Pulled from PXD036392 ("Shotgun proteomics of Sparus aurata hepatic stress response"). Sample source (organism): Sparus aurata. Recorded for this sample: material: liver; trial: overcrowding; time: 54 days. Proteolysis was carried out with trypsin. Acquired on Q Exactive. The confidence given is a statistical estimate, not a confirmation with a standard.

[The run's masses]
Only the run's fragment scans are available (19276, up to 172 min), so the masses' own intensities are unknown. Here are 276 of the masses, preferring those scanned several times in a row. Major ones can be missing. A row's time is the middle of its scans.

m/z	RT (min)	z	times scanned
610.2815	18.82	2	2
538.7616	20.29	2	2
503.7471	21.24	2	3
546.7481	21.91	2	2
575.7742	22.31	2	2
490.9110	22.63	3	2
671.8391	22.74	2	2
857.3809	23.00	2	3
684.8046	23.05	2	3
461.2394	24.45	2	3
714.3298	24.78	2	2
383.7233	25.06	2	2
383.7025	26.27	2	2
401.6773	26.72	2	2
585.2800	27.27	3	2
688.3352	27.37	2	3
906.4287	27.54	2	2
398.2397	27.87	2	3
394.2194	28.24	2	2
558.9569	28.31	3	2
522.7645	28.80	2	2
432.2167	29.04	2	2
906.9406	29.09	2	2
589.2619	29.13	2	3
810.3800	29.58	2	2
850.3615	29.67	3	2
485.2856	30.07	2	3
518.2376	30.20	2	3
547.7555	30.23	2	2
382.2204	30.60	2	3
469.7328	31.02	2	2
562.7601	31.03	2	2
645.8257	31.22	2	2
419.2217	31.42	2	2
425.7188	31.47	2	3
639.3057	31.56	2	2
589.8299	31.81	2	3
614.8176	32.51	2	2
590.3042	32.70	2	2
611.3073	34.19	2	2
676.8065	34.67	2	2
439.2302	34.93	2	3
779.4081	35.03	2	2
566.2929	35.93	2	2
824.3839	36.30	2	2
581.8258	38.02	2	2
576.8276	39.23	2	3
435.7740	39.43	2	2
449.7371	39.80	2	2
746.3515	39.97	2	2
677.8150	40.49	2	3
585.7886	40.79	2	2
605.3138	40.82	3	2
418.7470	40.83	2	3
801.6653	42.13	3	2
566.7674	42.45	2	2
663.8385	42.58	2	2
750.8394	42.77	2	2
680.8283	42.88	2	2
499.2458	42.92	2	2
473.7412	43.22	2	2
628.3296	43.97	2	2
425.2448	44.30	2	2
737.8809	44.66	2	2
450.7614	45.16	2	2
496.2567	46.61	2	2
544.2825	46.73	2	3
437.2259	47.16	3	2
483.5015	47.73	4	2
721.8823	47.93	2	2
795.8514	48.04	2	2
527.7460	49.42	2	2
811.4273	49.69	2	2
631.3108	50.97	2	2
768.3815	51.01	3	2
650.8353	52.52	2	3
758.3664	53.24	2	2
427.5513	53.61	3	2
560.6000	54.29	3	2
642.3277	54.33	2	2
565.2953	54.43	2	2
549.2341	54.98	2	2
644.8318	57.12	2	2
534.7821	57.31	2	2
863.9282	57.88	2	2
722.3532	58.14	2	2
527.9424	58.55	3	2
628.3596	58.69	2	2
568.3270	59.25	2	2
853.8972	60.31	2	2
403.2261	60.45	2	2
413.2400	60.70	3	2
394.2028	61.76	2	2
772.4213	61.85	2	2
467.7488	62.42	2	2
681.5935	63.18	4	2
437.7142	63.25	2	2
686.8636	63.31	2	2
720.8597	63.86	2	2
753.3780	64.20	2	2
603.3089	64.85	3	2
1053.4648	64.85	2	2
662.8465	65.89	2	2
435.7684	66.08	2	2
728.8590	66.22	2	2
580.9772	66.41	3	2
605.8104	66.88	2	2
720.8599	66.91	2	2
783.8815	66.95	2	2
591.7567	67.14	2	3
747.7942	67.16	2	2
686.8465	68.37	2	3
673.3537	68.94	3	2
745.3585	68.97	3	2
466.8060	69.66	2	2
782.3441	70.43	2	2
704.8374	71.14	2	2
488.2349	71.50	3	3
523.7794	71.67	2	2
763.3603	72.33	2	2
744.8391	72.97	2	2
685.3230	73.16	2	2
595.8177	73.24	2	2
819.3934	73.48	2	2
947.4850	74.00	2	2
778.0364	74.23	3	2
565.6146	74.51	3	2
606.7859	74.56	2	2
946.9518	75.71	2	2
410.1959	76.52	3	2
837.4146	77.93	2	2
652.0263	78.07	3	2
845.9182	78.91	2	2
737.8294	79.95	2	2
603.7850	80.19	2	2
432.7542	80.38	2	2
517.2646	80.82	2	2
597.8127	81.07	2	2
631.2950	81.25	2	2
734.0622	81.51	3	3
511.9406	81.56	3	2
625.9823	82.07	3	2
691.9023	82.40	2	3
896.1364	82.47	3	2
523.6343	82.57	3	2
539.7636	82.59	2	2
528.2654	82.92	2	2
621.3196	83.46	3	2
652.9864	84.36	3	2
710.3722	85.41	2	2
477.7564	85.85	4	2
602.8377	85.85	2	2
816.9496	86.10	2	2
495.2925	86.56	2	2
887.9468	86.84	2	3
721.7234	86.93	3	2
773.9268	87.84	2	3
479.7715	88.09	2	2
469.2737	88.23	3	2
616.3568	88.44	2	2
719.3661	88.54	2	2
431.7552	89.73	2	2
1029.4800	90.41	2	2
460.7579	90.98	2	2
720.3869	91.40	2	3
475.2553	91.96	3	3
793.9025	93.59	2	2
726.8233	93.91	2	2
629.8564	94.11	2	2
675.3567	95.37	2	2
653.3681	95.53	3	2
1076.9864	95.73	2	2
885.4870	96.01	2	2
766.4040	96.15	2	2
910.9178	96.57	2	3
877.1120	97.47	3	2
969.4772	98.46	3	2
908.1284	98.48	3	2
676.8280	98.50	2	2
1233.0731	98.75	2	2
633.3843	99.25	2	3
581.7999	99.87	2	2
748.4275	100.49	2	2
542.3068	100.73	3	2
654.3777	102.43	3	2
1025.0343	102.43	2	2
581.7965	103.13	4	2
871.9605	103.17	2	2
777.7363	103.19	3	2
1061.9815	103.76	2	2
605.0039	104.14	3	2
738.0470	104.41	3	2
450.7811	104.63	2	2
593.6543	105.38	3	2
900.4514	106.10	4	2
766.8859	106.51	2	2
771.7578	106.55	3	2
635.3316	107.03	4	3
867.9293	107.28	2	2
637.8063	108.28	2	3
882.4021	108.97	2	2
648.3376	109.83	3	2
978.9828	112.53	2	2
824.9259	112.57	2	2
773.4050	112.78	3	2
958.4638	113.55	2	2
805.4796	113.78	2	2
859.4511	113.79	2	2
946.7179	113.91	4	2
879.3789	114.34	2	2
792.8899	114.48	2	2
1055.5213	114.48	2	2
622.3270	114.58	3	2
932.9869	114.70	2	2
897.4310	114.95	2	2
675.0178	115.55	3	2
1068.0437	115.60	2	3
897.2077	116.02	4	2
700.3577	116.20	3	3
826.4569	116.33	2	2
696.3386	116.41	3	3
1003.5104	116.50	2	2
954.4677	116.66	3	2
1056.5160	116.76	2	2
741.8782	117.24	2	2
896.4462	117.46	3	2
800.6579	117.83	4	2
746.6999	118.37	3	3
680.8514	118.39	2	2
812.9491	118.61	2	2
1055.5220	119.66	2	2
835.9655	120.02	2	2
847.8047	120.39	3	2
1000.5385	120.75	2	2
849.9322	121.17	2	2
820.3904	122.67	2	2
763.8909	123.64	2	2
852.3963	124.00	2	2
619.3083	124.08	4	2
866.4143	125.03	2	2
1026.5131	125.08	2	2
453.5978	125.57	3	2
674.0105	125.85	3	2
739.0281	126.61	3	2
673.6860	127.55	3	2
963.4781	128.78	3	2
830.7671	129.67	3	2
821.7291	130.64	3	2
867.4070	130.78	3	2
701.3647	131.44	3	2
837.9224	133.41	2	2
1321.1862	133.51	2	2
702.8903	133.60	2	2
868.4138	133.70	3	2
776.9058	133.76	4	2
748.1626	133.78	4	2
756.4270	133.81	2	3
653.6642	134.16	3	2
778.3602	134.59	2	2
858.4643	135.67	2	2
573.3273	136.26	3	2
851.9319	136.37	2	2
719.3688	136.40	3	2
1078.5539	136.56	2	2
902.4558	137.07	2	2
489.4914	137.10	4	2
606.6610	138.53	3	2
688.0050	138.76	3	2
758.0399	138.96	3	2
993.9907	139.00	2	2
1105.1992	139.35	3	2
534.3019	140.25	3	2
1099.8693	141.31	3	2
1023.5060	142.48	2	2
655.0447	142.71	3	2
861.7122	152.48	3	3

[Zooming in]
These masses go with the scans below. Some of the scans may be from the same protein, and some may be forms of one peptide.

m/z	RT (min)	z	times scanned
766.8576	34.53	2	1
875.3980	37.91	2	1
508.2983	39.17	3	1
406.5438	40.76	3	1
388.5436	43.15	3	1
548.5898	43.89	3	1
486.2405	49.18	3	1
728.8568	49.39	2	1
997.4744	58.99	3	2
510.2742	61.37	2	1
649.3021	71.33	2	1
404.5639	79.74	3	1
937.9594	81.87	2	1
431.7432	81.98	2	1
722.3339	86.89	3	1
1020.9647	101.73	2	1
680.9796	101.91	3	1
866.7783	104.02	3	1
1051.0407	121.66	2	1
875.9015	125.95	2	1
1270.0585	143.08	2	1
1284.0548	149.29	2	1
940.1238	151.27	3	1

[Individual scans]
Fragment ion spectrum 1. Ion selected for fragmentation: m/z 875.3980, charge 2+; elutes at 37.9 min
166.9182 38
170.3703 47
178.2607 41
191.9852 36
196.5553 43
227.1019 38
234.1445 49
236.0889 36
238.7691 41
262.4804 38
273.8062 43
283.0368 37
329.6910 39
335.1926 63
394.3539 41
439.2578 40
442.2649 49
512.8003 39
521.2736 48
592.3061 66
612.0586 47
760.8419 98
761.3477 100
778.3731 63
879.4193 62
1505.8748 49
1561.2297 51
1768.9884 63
Identified fragments: 234.14 [y2 +SK], 335.19 [y3 +T], 521.27 [y4 +W], 592.31 [y5 +A], 778.37 [y7 +AN[Deamidated]], 879.42 [y8 +T], 760.84 [y14++], 761.35 [y7-NH3]
Peptide candidates:
  AASPEGTQETAN[Deamidated]AWTSK (confidence 0.90)

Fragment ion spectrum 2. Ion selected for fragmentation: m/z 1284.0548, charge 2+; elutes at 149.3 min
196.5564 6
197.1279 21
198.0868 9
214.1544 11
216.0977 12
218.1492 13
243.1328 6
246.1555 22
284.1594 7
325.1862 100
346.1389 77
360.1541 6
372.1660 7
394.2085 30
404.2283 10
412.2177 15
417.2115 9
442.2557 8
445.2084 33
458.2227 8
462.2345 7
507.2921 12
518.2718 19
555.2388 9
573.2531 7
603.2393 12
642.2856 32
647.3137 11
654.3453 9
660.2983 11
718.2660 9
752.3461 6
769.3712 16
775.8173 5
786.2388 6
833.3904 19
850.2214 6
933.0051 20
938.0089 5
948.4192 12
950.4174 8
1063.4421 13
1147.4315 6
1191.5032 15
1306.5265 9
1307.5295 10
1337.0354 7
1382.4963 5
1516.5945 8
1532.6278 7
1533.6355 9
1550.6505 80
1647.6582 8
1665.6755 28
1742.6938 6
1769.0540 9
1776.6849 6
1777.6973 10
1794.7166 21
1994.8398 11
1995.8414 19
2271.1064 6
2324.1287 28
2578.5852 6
Identified fragments: 218.15 [y2 +AK], 404.23 [y3 +W], 518.27 [y4 +N], 647.31 [y5 +E], 833.39 [y6 +W], 948.42 [y7 +D], 1063.44 [y8 +D], 1191.50 [y9 +Q], 1306.53 [y10 +D], 1550.65 [y12 +PF], 1665.68 [y13 +D], 1794.72 [y14 +E], 1994.84 [y16 +SI], 346.14 [b3 +[Formyl]-GYP], 445.21 [b4 +V], 660.30 [b6 +QS], 1532.63 [y12-H2O], 1533.64 [y12-NH3], 1647.66 [y13-H2O], 1777.70 [y14-NH3], 642.29 [b6-H2O], 417.21 [a4], 197.13 [int(PV)], 198.09 [int(QS-H2O)], 216.10 [int(QS)], 243.13 [int(IE)], 325.19 [int(PVQ)], 360.15 [int(DPF)], 372.17 [int(NWA)], 412.22 [int(PVQS)], 458.22 [int(QSIE)], 603.24 [int(PFDQD)], 654.35 [int(PVQSIE)], 718.27 [int(PFDQDD)], 1307.53 [y10 13C], 1995.84 [y16 13C]
Peptide candidates:
  [Formyl]-GYPVQSIEDPFDQDDWENWAK (confidence 0.90)

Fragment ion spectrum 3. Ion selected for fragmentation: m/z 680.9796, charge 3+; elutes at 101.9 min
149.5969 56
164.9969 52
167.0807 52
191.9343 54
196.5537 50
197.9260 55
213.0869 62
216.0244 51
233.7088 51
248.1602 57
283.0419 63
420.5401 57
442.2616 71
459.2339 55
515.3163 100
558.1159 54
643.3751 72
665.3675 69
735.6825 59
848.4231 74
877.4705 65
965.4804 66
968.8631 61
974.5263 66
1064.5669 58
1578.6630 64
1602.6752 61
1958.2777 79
Identified fragments: 248.16 [y2 +TK], 515.32 [y5 +PVA], 643.38 [y7 +GA], 877.47 [y9 +SF], 974.53 [y10 +P]
Peptide candidates:
  APDMSSSEDFPSFGAPVATK (confidence 0.90)

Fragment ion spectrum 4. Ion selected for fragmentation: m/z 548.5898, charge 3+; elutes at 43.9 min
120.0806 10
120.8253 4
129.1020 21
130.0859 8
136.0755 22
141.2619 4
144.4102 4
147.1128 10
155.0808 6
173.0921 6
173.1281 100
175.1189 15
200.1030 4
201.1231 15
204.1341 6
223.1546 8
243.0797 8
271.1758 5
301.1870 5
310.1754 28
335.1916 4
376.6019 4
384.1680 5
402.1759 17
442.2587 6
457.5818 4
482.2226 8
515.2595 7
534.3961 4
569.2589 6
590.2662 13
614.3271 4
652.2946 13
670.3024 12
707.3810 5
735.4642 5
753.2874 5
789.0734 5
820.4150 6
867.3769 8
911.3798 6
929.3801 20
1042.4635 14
Identified fragments: 147.11 [y1 +K], 310.18 [y2 +Y], 482.22 [y4 +GD], 569.26 [y5 +S], 670.30 [y6 +T], 929.38 [y9 +SGD], 1042.46 [y10 +I], 590.27 [y11++ +H], 201.12 [b2 +SL], 129.10 [y1-H2O], 130.09 [y1-NH3], 652.29 [y6-H2O], 384.17 [y7-H2O++], 911.38 [y9-H2O], 173.13 [a2], 402.18 [int(YTH)], 515.26 [int(LYTH)], 136.08 [immonium Y]
Peptide candidates:
  SLYTHISGDTSGDYK (confidence 0.99)

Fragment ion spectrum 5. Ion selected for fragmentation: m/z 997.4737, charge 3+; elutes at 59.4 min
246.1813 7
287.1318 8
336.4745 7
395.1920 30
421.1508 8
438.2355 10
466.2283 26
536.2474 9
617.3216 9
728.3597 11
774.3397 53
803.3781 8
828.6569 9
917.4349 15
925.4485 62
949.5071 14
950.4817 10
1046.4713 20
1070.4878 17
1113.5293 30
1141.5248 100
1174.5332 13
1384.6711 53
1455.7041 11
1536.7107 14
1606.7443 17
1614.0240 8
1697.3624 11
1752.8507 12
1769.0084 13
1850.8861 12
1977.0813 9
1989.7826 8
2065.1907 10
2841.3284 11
Identified fragments: 246.18 [y2 +VK], 617.32 [y6], 803.38 [y8 +GE], 917.43 [y9 +N], 1046.47 [y10 +E], 1174.53 [y11 +Q], 1384.67 [y13 +PI], 1455.70 [y14 +A], 728.36 [y14++], 1752.85 [y17 +PAE], 925.45 [y18++ +P], 774.34 [b6], 1070.49 [b9 +PQA], 1141.52 [b10 +A], 1606.74 [b15], 1113.53 [a10], 395.19 [int(PPAE)], 466.23 [int(PPAEA)]
Peptide candidates:
  FPEREDPQAAPPAEAPIQENGEANGEVK (confidence 0.90)

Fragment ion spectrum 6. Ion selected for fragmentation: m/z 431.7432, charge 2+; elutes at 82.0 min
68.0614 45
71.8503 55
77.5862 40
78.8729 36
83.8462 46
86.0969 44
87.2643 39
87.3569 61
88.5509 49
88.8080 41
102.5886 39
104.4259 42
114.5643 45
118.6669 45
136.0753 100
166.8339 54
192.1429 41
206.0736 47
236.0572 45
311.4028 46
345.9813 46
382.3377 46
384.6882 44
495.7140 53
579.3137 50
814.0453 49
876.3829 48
Identified fragments: 579.31 [b6]
Peptide candidates:
  [Gln->pyro-Glu]-QVAPVTHK (confidence 0.60)

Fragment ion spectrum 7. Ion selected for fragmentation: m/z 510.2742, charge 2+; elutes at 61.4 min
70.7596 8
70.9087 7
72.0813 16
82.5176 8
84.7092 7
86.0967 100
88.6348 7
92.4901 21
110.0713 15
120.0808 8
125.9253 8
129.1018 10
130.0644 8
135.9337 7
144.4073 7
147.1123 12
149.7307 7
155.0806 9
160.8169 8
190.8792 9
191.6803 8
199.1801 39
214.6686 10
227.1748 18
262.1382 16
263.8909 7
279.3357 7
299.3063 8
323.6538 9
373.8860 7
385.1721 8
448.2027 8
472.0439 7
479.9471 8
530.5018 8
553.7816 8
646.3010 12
Identified fragments: 147.11 [y1 +K], 262.14 [y2 +D], 448.20 [y4 +AD], 646.30 [y6 +PT], 323.65 [y6++], 227.17 [b2 +II], 129.10 [y1-H2O], 199.18 [a2], 385.17 [int(PTAD)], 86.10 [immonium L/I], 120.08 [immonium F]
Peptide candidates:
  IIFPTADDK (confidence 0.99)

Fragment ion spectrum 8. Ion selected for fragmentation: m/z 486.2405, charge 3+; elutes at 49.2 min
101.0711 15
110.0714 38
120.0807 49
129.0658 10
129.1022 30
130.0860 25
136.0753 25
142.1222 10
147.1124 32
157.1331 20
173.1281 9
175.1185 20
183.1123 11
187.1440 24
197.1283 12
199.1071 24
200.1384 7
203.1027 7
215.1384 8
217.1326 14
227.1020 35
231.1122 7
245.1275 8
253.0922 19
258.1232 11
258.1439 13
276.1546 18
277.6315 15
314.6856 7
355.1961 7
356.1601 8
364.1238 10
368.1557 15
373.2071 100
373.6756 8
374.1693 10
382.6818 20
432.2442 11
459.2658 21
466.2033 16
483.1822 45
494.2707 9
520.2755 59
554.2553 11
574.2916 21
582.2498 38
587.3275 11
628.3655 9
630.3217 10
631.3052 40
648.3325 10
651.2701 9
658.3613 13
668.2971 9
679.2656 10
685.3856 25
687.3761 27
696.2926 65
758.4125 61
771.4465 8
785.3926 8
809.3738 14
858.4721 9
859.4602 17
Identified fragments: 147.11 [y1 +K], 276.15 [y2 +E], 373.21 [y3 +P], 520.28 [y4 +F], 648.33 [y5 +Q], 368.16 [b3 +TEH], 483.18 [b4 +D], 582.25 [b5 +V], 696.29 [b6 +N], 809.37 [b7 +I], 129.10 [y1-H2O], 130.09 [y1-NH3], 258.14 [y2-H2O], 355.20 [y3-H2O], 630.32 [y5-H2O], 631.31 [y5-NH3], 679.27 [b6-NH3], 203.10 [a2], 554.26 [a5], 668.30 [a6], 199.11 [int(PE-CO)], 217.13 [int(FP-CO)], 227.10 [int(PE)], 245.13 [int(FP)], 253.09 [int(HD)], 356.16 [int(FPE-H2O)], 374.17 [int(FPE)], 466.20 [int(HDVN)], 101.07 [immonium Q], 110.07 [immonium H], 120.08 [immonium F]
Peptide candidates:
  TEHDVNIQFPEK (confidence 0.99)

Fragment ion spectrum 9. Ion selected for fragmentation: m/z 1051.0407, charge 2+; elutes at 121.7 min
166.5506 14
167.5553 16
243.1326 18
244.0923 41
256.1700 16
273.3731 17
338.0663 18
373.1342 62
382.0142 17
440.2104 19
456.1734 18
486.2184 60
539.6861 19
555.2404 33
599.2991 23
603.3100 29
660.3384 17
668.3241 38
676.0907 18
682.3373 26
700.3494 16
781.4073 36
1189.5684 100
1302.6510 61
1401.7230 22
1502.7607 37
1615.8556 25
Identified fragments: 603.31 [y5], 1189.57 [y11], 1302.65 [y12 +I], 1401.72 [y13 +V], 1502.76 [y14 +T], 1615.86 [y15 +I], 244.09 [b2 +DQ], 373.13 [b3 +E], 486.22 [b4 +L], 599.30 [b5 +I], 700.35 [b6 +T], 682.34 [b6-H2O], 781.41 [b7-H2O], 243.13 [int(EL)]
Peptide candidates:
  DQELITVIGTEEAVQEAQK (confidence 0.90)

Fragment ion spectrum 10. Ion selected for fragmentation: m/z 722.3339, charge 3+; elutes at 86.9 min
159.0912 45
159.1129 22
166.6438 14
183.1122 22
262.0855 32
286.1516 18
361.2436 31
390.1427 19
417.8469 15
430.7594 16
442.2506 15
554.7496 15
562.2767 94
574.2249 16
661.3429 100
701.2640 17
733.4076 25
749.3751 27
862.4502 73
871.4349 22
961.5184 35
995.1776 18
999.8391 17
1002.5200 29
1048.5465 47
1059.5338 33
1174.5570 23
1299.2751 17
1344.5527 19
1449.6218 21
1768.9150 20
Identified fragments: 562.28 [y4], 661.34 [y5 +V], 1002.52 [y8 +NNL], 1059.53 [y9 +G], 1174.56 [y10 +D], 262.09 [b2 +TC[Carbamidomethyl]], 390.14 [b3 +Q], 286.15 [y2-NH3], 871.43 [y7-NH3], 574.22 [b5-H2O], 159.09 [immonium W]
Peptide candidates:
  TC[Carbamidomethyl]QTTVNWDGNNLVC[Carbamidomethyl]VQR (confidence 0.90)
Apparently also in the isolation window: VGGM[Oxidation]TKPTTLISVEGDTVTLK (3+), giving 361.24 [y3], 733.41 [y7], 862.45 [y8], 961.52 [y9], 1048.55 [y10]

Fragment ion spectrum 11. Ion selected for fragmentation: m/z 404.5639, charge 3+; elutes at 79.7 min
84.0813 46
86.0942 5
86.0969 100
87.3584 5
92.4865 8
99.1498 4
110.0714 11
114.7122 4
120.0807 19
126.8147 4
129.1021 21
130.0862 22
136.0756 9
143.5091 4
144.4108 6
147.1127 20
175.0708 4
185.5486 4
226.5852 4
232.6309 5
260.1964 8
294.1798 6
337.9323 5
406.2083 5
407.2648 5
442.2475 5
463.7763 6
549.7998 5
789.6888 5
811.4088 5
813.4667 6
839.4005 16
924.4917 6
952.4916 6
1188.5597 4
Identified fragments: 147.11 [y1 +K], 260.20 [y2 +I], 407.26 [y3 +F], 813.47 [y6 +YRS], 463.78 [y7++ +L], 549.80 [y9++ +GD], 952.49 [b8], 129.10 [y1-H2O], 130.09 [y1-NH3], 924.49 [a8], 84.08 [immonium K-NH3], 86.10 [immonium L/I], 120.08 [immonium F], 136.08 [immonium Y]
Peptide candidates:
  LGDLYRSFIK (confidence 0.99)

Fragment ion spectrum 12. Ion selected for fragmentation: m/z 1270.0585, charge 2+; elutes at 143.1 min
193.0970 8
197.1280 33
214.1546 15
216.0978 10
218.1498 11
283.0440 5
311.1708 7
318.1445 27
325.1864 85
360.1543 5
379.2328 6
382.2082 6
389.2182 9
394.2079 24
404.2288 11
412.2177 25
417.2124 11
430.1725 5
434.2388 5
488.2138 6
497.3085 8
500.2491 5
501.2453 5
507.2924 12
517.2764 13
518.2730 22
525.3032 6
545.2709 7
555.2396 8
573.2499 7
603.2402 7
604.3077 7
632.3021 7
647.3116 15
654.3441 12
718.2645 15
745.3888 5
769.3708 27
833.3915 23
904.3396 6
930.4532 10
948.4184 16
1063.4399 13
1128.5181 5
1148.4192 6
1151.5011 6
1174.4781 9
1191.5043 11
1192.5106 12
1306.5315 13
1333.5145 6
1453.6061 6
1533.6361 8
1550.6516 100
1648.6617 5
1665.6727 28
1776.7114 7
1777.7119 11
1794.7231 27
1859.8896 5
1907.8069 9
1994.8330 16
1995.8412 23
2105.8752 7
Against scan 2, the neutral mass is about 27.99 Da lighter. The peaks in common include that scan's y7, y8, y9, y10, y12, y13, y14 and y16. Shifted by that mass: that scan's b3 to 318.14, b4 to 417.21, b6 to 632.30.
Identified fragments: 218.15 [y2 +AK], 404.23 [y3 +W], 518.27 [y4 +N], 647.31 [y5 +E], 833.39 [y6 +W], 948.42 [y7 +D], 1063.44 [y8 +D], 1191.50 [y9 +Q], 1306.53 [y10 +D], 1453.61 [y11 +F], 1550.65 [y12 +P], 1665.67 [y13 +D], 1794.72 [y14 +E], 1907.81 [y15 +I], 1994.83 [y16 +S], 318.14 [b3 +GYP], 417.21 [b4 +V], 545.27 [b5 +Q], 632.30 [b6 +S], 745.39 [b7 +I], 501.25 [y4-NH3], 1174.48 [y9-NH3], 1533.64 [y12-NH3], 1648.66 [y13-NH3], 1776.71 [y14-H2O], 2105.88 [y17-NH3], 1151.50 [y19-NH3++], 193.10 [a2], 389.22 [a4], 517.28 [a5], 604.31 [a6], 197.13 [int(PV)], 216.10 [int(QS)], 325.19 [int(PVQ)], 360.15 [int(DPF)], 412.22 [int(PVQS)], 430.17 [int(WEN)], 488.21 [int(PFDQ)], 525.30 [int(PVQSI)], 603.24 [int(PFDQD)], 654.34 [int(PVQSIE)], 718.26 [int(PFDQDD)], 1192.51 [y9 13C], 1777.71 [y14-H2O 13C], 1995.84 [y16 13C]
Peptide candidates:
  GYPVQSIEDPFDQDDWENWAK (confidence 0.99)

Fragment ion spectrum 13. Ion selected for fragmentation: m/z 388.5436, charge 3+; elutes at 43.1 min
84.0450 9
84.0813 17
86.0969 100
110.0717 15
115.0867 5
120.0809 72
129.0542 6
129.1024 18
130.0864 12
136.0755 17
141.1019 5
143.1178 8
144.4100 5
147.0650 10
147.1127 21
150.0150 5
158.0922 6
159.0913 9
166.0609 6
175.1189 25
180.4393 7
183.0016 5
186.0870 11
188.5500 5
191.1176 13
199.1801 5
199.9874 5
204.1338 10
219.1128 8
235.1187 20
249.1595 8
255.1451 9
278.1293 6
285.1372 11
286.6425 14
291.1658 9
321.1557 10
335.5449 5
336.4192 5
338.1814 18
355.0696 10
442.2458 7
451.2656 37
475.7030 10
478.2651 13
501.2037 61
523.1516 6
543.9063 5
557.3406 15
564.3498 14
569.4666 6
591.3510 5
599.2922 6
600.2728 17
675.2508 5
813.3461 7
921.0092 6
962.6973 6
Identified fragments: 175.12 [y1 +R], 338.18 [y2 +Y], 451.27 [y3 +L], 564.35 [y4 +L], 501.20 [b5], 600.27 [b6 +V], 158.09 [y1-NH3], 321.16 [y2-NH3], 86.10 [immonium L/I], 136.08 [immonium Y]
Peptide candidates:
  GGRDDVLLYR (confidence 0.99)

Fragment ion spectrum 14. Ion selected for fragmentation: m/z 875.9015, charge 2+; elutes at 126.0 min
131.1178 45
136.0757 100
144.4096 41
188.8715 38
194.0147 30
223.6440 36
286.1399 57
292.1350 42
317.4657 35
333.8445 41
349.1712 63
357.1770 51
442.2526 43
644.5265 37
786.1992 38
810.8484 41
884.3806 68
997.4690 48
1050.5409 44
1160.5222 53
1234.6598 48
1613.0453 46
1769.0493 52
Identified fragments: 349.17 [y3 +SDK], 884.38 [y7], 997.47 [y8 +I], 1160.52 [y9 +Y], 357.18 [b3 +LQD], 810.85 [y13-NH3++], 136.08 [immonium Y]
Peptide candidates:
  LQDAYYIFQEMSDK (confidence 0.90)

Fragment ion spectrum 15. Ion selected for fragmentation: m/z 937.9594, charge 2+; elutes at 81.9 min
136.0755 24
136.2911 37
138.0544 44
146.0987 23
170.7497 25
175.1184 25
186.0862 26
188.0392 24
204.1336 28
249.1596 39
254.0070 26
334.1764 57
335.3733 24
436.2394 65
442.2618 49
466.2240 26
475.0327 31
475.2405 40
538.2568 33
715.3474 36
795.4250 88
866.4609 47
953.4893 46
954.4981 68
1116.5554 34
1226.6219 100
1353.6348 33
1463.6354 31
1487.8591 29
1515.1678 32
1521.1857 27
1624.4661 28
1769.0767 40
Identified fragments: 175.12 [y1 +R], 795.43 [y6], 866.46 [y7 +A], 953.49 [y8 +S], 1226.62 [y11 +SSV], 186.09 [b2 +AN], 136.08 [immonium Y]
Peptide candidates:
  ANSYNVSSVSAPSWLHR (confidence 0.90)

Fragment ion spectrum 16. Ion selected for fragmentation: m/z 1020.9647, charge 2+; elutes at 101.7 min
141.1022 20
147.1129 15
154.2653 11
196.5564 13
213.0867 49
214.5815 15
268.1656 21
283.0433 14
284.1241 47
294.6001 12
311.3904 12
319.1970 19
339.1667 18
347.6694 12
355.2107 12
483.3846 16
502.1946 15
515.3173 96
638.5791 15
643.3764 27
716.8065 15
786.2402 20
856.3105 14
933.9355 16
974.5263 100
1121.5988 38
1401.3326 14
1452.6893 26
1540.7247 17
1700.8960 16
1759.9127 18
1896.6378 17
The same neutral mass as scan 3, in a different charge state and at about the same time. Shared peaks include that scan's y5, y7 and y10.
Identified fragments: 147.11 [y1 +K], 319.20 [y3 +AT], 515.32 [y5 +PV], 643.38 [y7 +GA], 974.53 [y10 +PSF], 1121.60 [y11 +F], 1452.69 [y14 +SED], 284.12 [b3 +APD], 502.19 [b5 +MS], 141.10 [a2], 213.09 [int(PD)], 268.17 [int(APV)]
Peptide candidates:
  APDMSSSEDFPSFGAPVATK (confidence 0.90)

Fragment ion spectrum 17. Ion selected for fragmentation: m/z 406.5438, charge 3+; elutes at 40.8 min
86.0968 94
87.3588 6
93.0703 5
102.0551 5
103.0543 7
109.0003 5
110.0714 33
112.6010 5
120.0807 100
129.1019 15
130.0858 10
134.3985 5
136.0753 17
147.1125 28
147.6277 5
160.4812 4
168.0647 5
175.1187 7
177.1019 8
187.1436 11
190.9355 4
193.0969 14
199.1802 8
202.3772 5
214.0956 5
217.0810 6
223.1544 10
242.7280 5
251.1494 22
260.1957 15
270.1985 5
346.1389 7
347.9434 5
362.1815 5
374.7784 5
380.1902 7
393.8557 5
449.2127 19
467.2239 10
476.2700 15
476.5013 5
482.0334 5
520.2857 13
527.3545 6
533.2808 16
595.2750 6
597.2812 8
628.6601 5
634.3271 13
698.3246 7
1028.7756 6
Identified fragments: 147.11 [y1 +K], 260.20 [y2 +L], 476.27 [y4 +SE], 251.15 [b2 +HL], 380.19 [b3 +E], 467.22 [b4 +S], 129.10 [y1-H2O], 130.09 [y1-NH3], 362.18 [b3-H2O], 449.21 [b4-H2O], 223.15 [a2], 217.08 [int(ES)], 86.10 [immonium L/I], 102.06 [immonium E], 110.07 [immonium H], 120.08 [immonium F]
Peptide candidates:
  HLESAGFSELK (confidence 0.99)

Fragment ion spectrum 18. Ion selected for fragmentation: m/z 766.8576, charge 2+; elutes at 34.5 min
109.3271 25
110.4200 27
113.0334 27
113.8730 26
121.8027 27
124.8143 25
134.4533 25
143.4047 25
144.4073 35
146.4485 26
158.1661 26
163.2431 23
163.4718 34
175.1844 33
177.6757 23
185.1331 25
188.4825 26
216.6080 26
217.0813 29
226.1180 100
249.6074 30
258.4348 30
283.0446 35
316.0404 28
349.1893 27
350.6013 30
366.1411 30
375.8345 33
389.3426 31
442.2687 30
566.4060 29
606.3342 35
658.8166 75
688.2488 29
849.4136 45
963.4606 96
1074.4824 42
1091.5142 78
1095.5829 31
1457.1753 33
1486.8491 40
Identified fragments: 606.33 [y5], 849.41 [y8 +GGE], 963.46 [y9 +N], 1091.51 [y10 +Q], 658.82 [y12++ +PQ], 217.08 [b2 +TD], 1074.48 [y10-NH3]
Peptide candidates:
  TDPQQNGGEAFVNR (confidence 0.90)

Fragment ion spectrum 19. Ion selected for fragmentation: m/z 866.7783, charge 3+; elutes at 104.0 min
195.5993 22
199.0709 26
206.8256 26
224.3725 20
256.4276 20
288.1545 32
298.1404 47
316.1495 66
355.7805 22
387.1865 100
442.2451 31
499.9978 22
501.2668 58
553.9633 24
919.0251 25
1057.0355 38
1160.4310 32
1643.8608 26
Identified fragments: 501.27 [y4], 1057.04 [y18++], 316.15 [b3 +[Acetyl]-SSV], 387.19 [b4 +A], 199.07 [b2-H2O], 298.14 [b3-H2O], 288.15 [a3]
Peptide candidates:
  [Acetyl]-SSVAVLTQESFNEHRSGLLPEQK (confidence 0.60)

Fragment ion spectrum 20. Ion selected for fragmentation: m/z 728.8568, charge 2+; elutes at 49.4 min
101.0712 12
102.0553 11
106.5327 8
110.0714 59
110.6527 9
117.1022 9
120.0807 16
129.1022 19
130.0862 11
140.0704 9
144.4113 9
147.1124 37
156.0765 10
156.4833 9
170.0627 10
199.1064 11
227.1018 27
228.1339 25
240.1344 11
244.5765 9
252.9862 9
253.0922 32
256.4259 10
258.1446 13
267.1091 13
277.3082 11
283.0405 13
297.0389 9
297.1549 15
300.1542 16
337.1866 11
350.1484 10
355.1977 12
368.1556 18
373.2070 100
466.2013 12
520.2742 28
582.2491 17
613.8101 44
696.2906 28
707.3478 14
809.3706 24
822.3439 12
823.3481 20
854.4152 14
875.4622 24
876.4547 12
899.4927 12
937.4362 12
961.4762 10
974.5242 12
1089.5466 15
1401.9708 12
The same neutral mass as scan 8, at another charge and at about the same time. Recurring here: scan 8's b3, b5, b6, b7, y1, y3 and y4.
Identified fragments: 147.11 [y1 +K], 373.21 [y3 +PE], 520.27 [y4 +F], 875.46 [y7 +NIQ], 974.52 [y8 +V], 1089.55 [y9 +D], 613.81 [y10++ +H], 368.16 [b3 +TEH], 582.25 [b5 +DV], 696.29 [b6 +N], 809.37 [b7 +I], 937.44 [b8 +Q], 129.10 [y1-H2O], 130.09 [y1-NH3], 258.14 [y2-H2O], 355.20 [y3-H2O], 350.15 [b3-H2O], 199.11 [int(PE-CO)], 227.10 [int(PE)], 228.13 [int(NI)], 253.09 [int(HD)], 267.11 [int(EH)], 466.20 [int(HDVN)], 101.07 [immonium Q], 102.06 [immonium E], 110.07 [immonium H], 120.08 [immonium F]
Peptide candidates:
  TEHDVNIQFPEK (confidence 0.99)

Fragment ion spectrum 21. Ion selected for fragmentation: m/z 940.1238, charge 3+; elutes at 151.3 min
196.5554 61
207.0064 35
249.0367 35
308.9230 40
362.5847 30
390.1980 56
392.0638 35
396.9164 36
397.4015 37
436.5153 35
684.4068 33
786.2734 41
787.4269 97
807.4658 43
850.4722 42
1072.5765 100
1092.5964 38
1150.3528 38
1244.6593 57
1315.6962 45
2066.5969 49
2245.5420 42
Identified fragments: 390.20 [y4], 787.43 [y8], 1072.58 [y10 +WV], 1244.66 [y12 +TA], 1315.70 [y13 +A]
Peptide candidates:
  MQEQDEDATLTQLATAWVNIAVGGEK (confidence 0.60)

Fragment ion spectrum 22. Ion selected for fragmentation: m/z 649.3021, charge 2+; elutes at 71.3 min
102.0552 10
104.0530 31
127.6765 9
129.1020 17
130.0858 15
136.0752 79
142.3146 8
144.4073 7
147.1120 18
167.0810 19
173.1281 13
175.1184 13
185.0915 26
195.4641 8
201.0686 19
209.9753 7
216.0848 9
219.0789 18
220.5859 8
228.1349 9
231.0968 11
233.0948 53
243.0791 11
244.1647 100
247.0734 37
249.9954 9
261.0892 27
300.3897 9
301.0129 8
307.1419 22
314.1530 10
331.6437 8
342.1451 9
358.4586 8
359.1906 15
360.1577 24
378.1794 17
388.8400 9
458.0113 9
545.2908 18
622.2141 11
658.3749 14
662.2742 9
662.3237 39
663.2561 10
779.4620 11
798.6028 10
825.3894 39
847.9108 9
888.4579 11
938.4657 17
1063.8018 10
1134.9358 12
Identified fragments: 147.11 [y1 +K], 244.16 [y2 +P], 359.19 [y3 +D], 545.29 [y5 +SV], 658.37 [y6 +I], 888.46 [y8 +TE], 247.07 [b2 +MD], 129.10 [y1-H2O], 130.09 [y1-NH3], 622.21 [b5-H2O], 219.08 [a2], 102.06 [immonium E], 104.05 [immonium M], 136.08 [immonium Y]
Peptide candidates:
  MDYTEISVDPK (confidence 0.99)

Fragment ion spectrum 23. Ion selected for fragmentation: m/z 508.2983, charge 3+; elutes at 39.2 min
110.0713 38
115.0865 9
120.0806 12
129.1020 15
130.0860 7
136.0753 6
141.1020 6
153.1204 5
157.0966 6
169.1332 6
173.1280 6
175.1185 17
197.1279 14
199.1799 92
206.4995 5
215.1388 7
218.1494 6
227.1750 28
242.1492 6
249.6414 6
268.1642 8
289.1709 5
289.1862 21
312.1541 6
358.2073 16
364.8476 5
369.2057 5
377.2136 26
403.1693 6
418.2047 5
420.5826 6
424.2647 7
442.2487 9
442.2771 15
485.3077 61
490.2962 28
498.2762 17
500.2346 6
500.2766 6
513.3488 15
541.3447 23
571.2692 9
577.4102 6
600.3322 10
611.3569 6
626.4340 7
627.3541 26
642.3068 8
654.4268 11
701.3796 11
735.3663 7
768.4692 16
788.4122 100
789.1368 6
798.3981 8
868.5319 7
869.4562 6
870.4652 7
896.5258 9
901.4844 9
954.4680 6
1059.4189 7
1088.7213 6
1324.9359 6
Identified fragments: 175.12 [y1 +R], 377.21 [y3 +TT], 490.30 [y4 +L], 627.35 [y5 +H], 869.46 [y7 +NQ], 442.28 [b4], 541.34 [b5 +V], 654.43 [b6 +L], 768.47 [b7 +N], 896.53 [b8 +Q], 369.21 [y6-H2O++], 424.26 [b4-H2O], 513.35 [a5], 626.43 [a6], 868.53 [a8], 110.07 [immonium H]
Peptide candidates:
  RALTVLNQHLTTR (confidence 0.99)
Apparently also in the isolation window: LLSTDPVAAK (2+), giving 218.15 [y2], 227.18 [b2], 289.19 [y3], 485.31 [y5], 600.33 [y6], 701.38 [y7], 788.41 [y8]

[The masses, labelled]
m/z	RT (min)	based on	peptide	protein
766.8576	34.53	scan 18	TDPQQNGGEAFVNR	AHCYL2
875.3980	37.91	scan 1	AASPEGTQETAN[Deamidated]AWTSK	HDLBP
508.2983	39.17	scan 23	RALTVLNQHLTTR	EEF1G
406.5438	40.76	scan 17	HLESAGFSELK	TMT1A
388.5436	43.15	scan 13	GGRDDVLLYR	DNPH1
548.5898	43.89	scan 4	SLYTHISGDTSGDYK	ANXA11
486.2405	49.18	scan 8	TEHDVNIQFPEK	HDLBP
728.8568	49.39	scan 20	TEHDVNIQFPEK	HDLBP
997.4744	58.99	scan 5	FPEREDPQAAPPAEAPIQENGEANGEVK	HDLBP
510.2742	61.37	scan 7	IIFPTADDK	HDLBP
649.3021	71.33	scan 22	MDYTEISVDPK	HDLBP
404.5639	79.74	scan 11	LGDLYRSFIK	ENO3
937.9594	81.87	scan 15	ANSYNVSSVSAPSWLHR	HDLBP
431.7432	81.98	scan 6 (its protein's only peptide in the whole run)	[Gln->pyro-Glu]-QVAPVTHK (uncertain)	Uncharacterized LOC115596860 (A0A671VLS9), if the peptide is right (rests on one peptide)
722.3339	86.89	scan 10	TC[Carbamidomethyl]QTTVNWDGNNLVC[Carbamidomethyl]VQR	rbp5
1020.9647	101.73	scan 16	APDMSSSEDFPSFGAPVATK	HDLBP
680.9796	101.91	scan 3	APDMSSSEDFPSFGAPVATK	HDLBP
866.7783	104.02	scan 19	[Acetyl]-SSVAVLTQESFNEHRSGLLPEQK (uncertain)	HDLBP, if the peptide is right
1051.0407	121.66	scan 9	DQELITVIGTEEAVQEAQK	HDLBP
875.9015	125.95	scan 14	LQDAYYIFQEMSDK	COPE
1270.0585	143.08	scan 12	GYPVQSIEDPFDQDDWENWAK	ENO3
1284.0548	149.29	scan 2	[Formyl]-GYPVQSIEDPFDQDDWENWAK	ENO3
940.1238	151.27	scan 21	MQEQDEDATLTQLATAWVNIAVGGEK (uncertain)	COPE, if the peptide is right

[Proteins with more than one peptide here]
- Scans 1, 3, 5, 7, 8, 9, 15, 16, 20 and 22: 8 peptides of Vigilin (HDLBP, A0A671VJ82). These scans cover residues 55-71, 365-381, 439-449, 765-792, 913-940, 1083-1094 and 1246-1265 of its 1274 residues. Scan 19 may belong here too.
- Scans 2, 11 and 12: 2 peptides of Beta-enolase (ENO3, A0A671TWN1). These scans cover residues 204-234 of its 362 residues.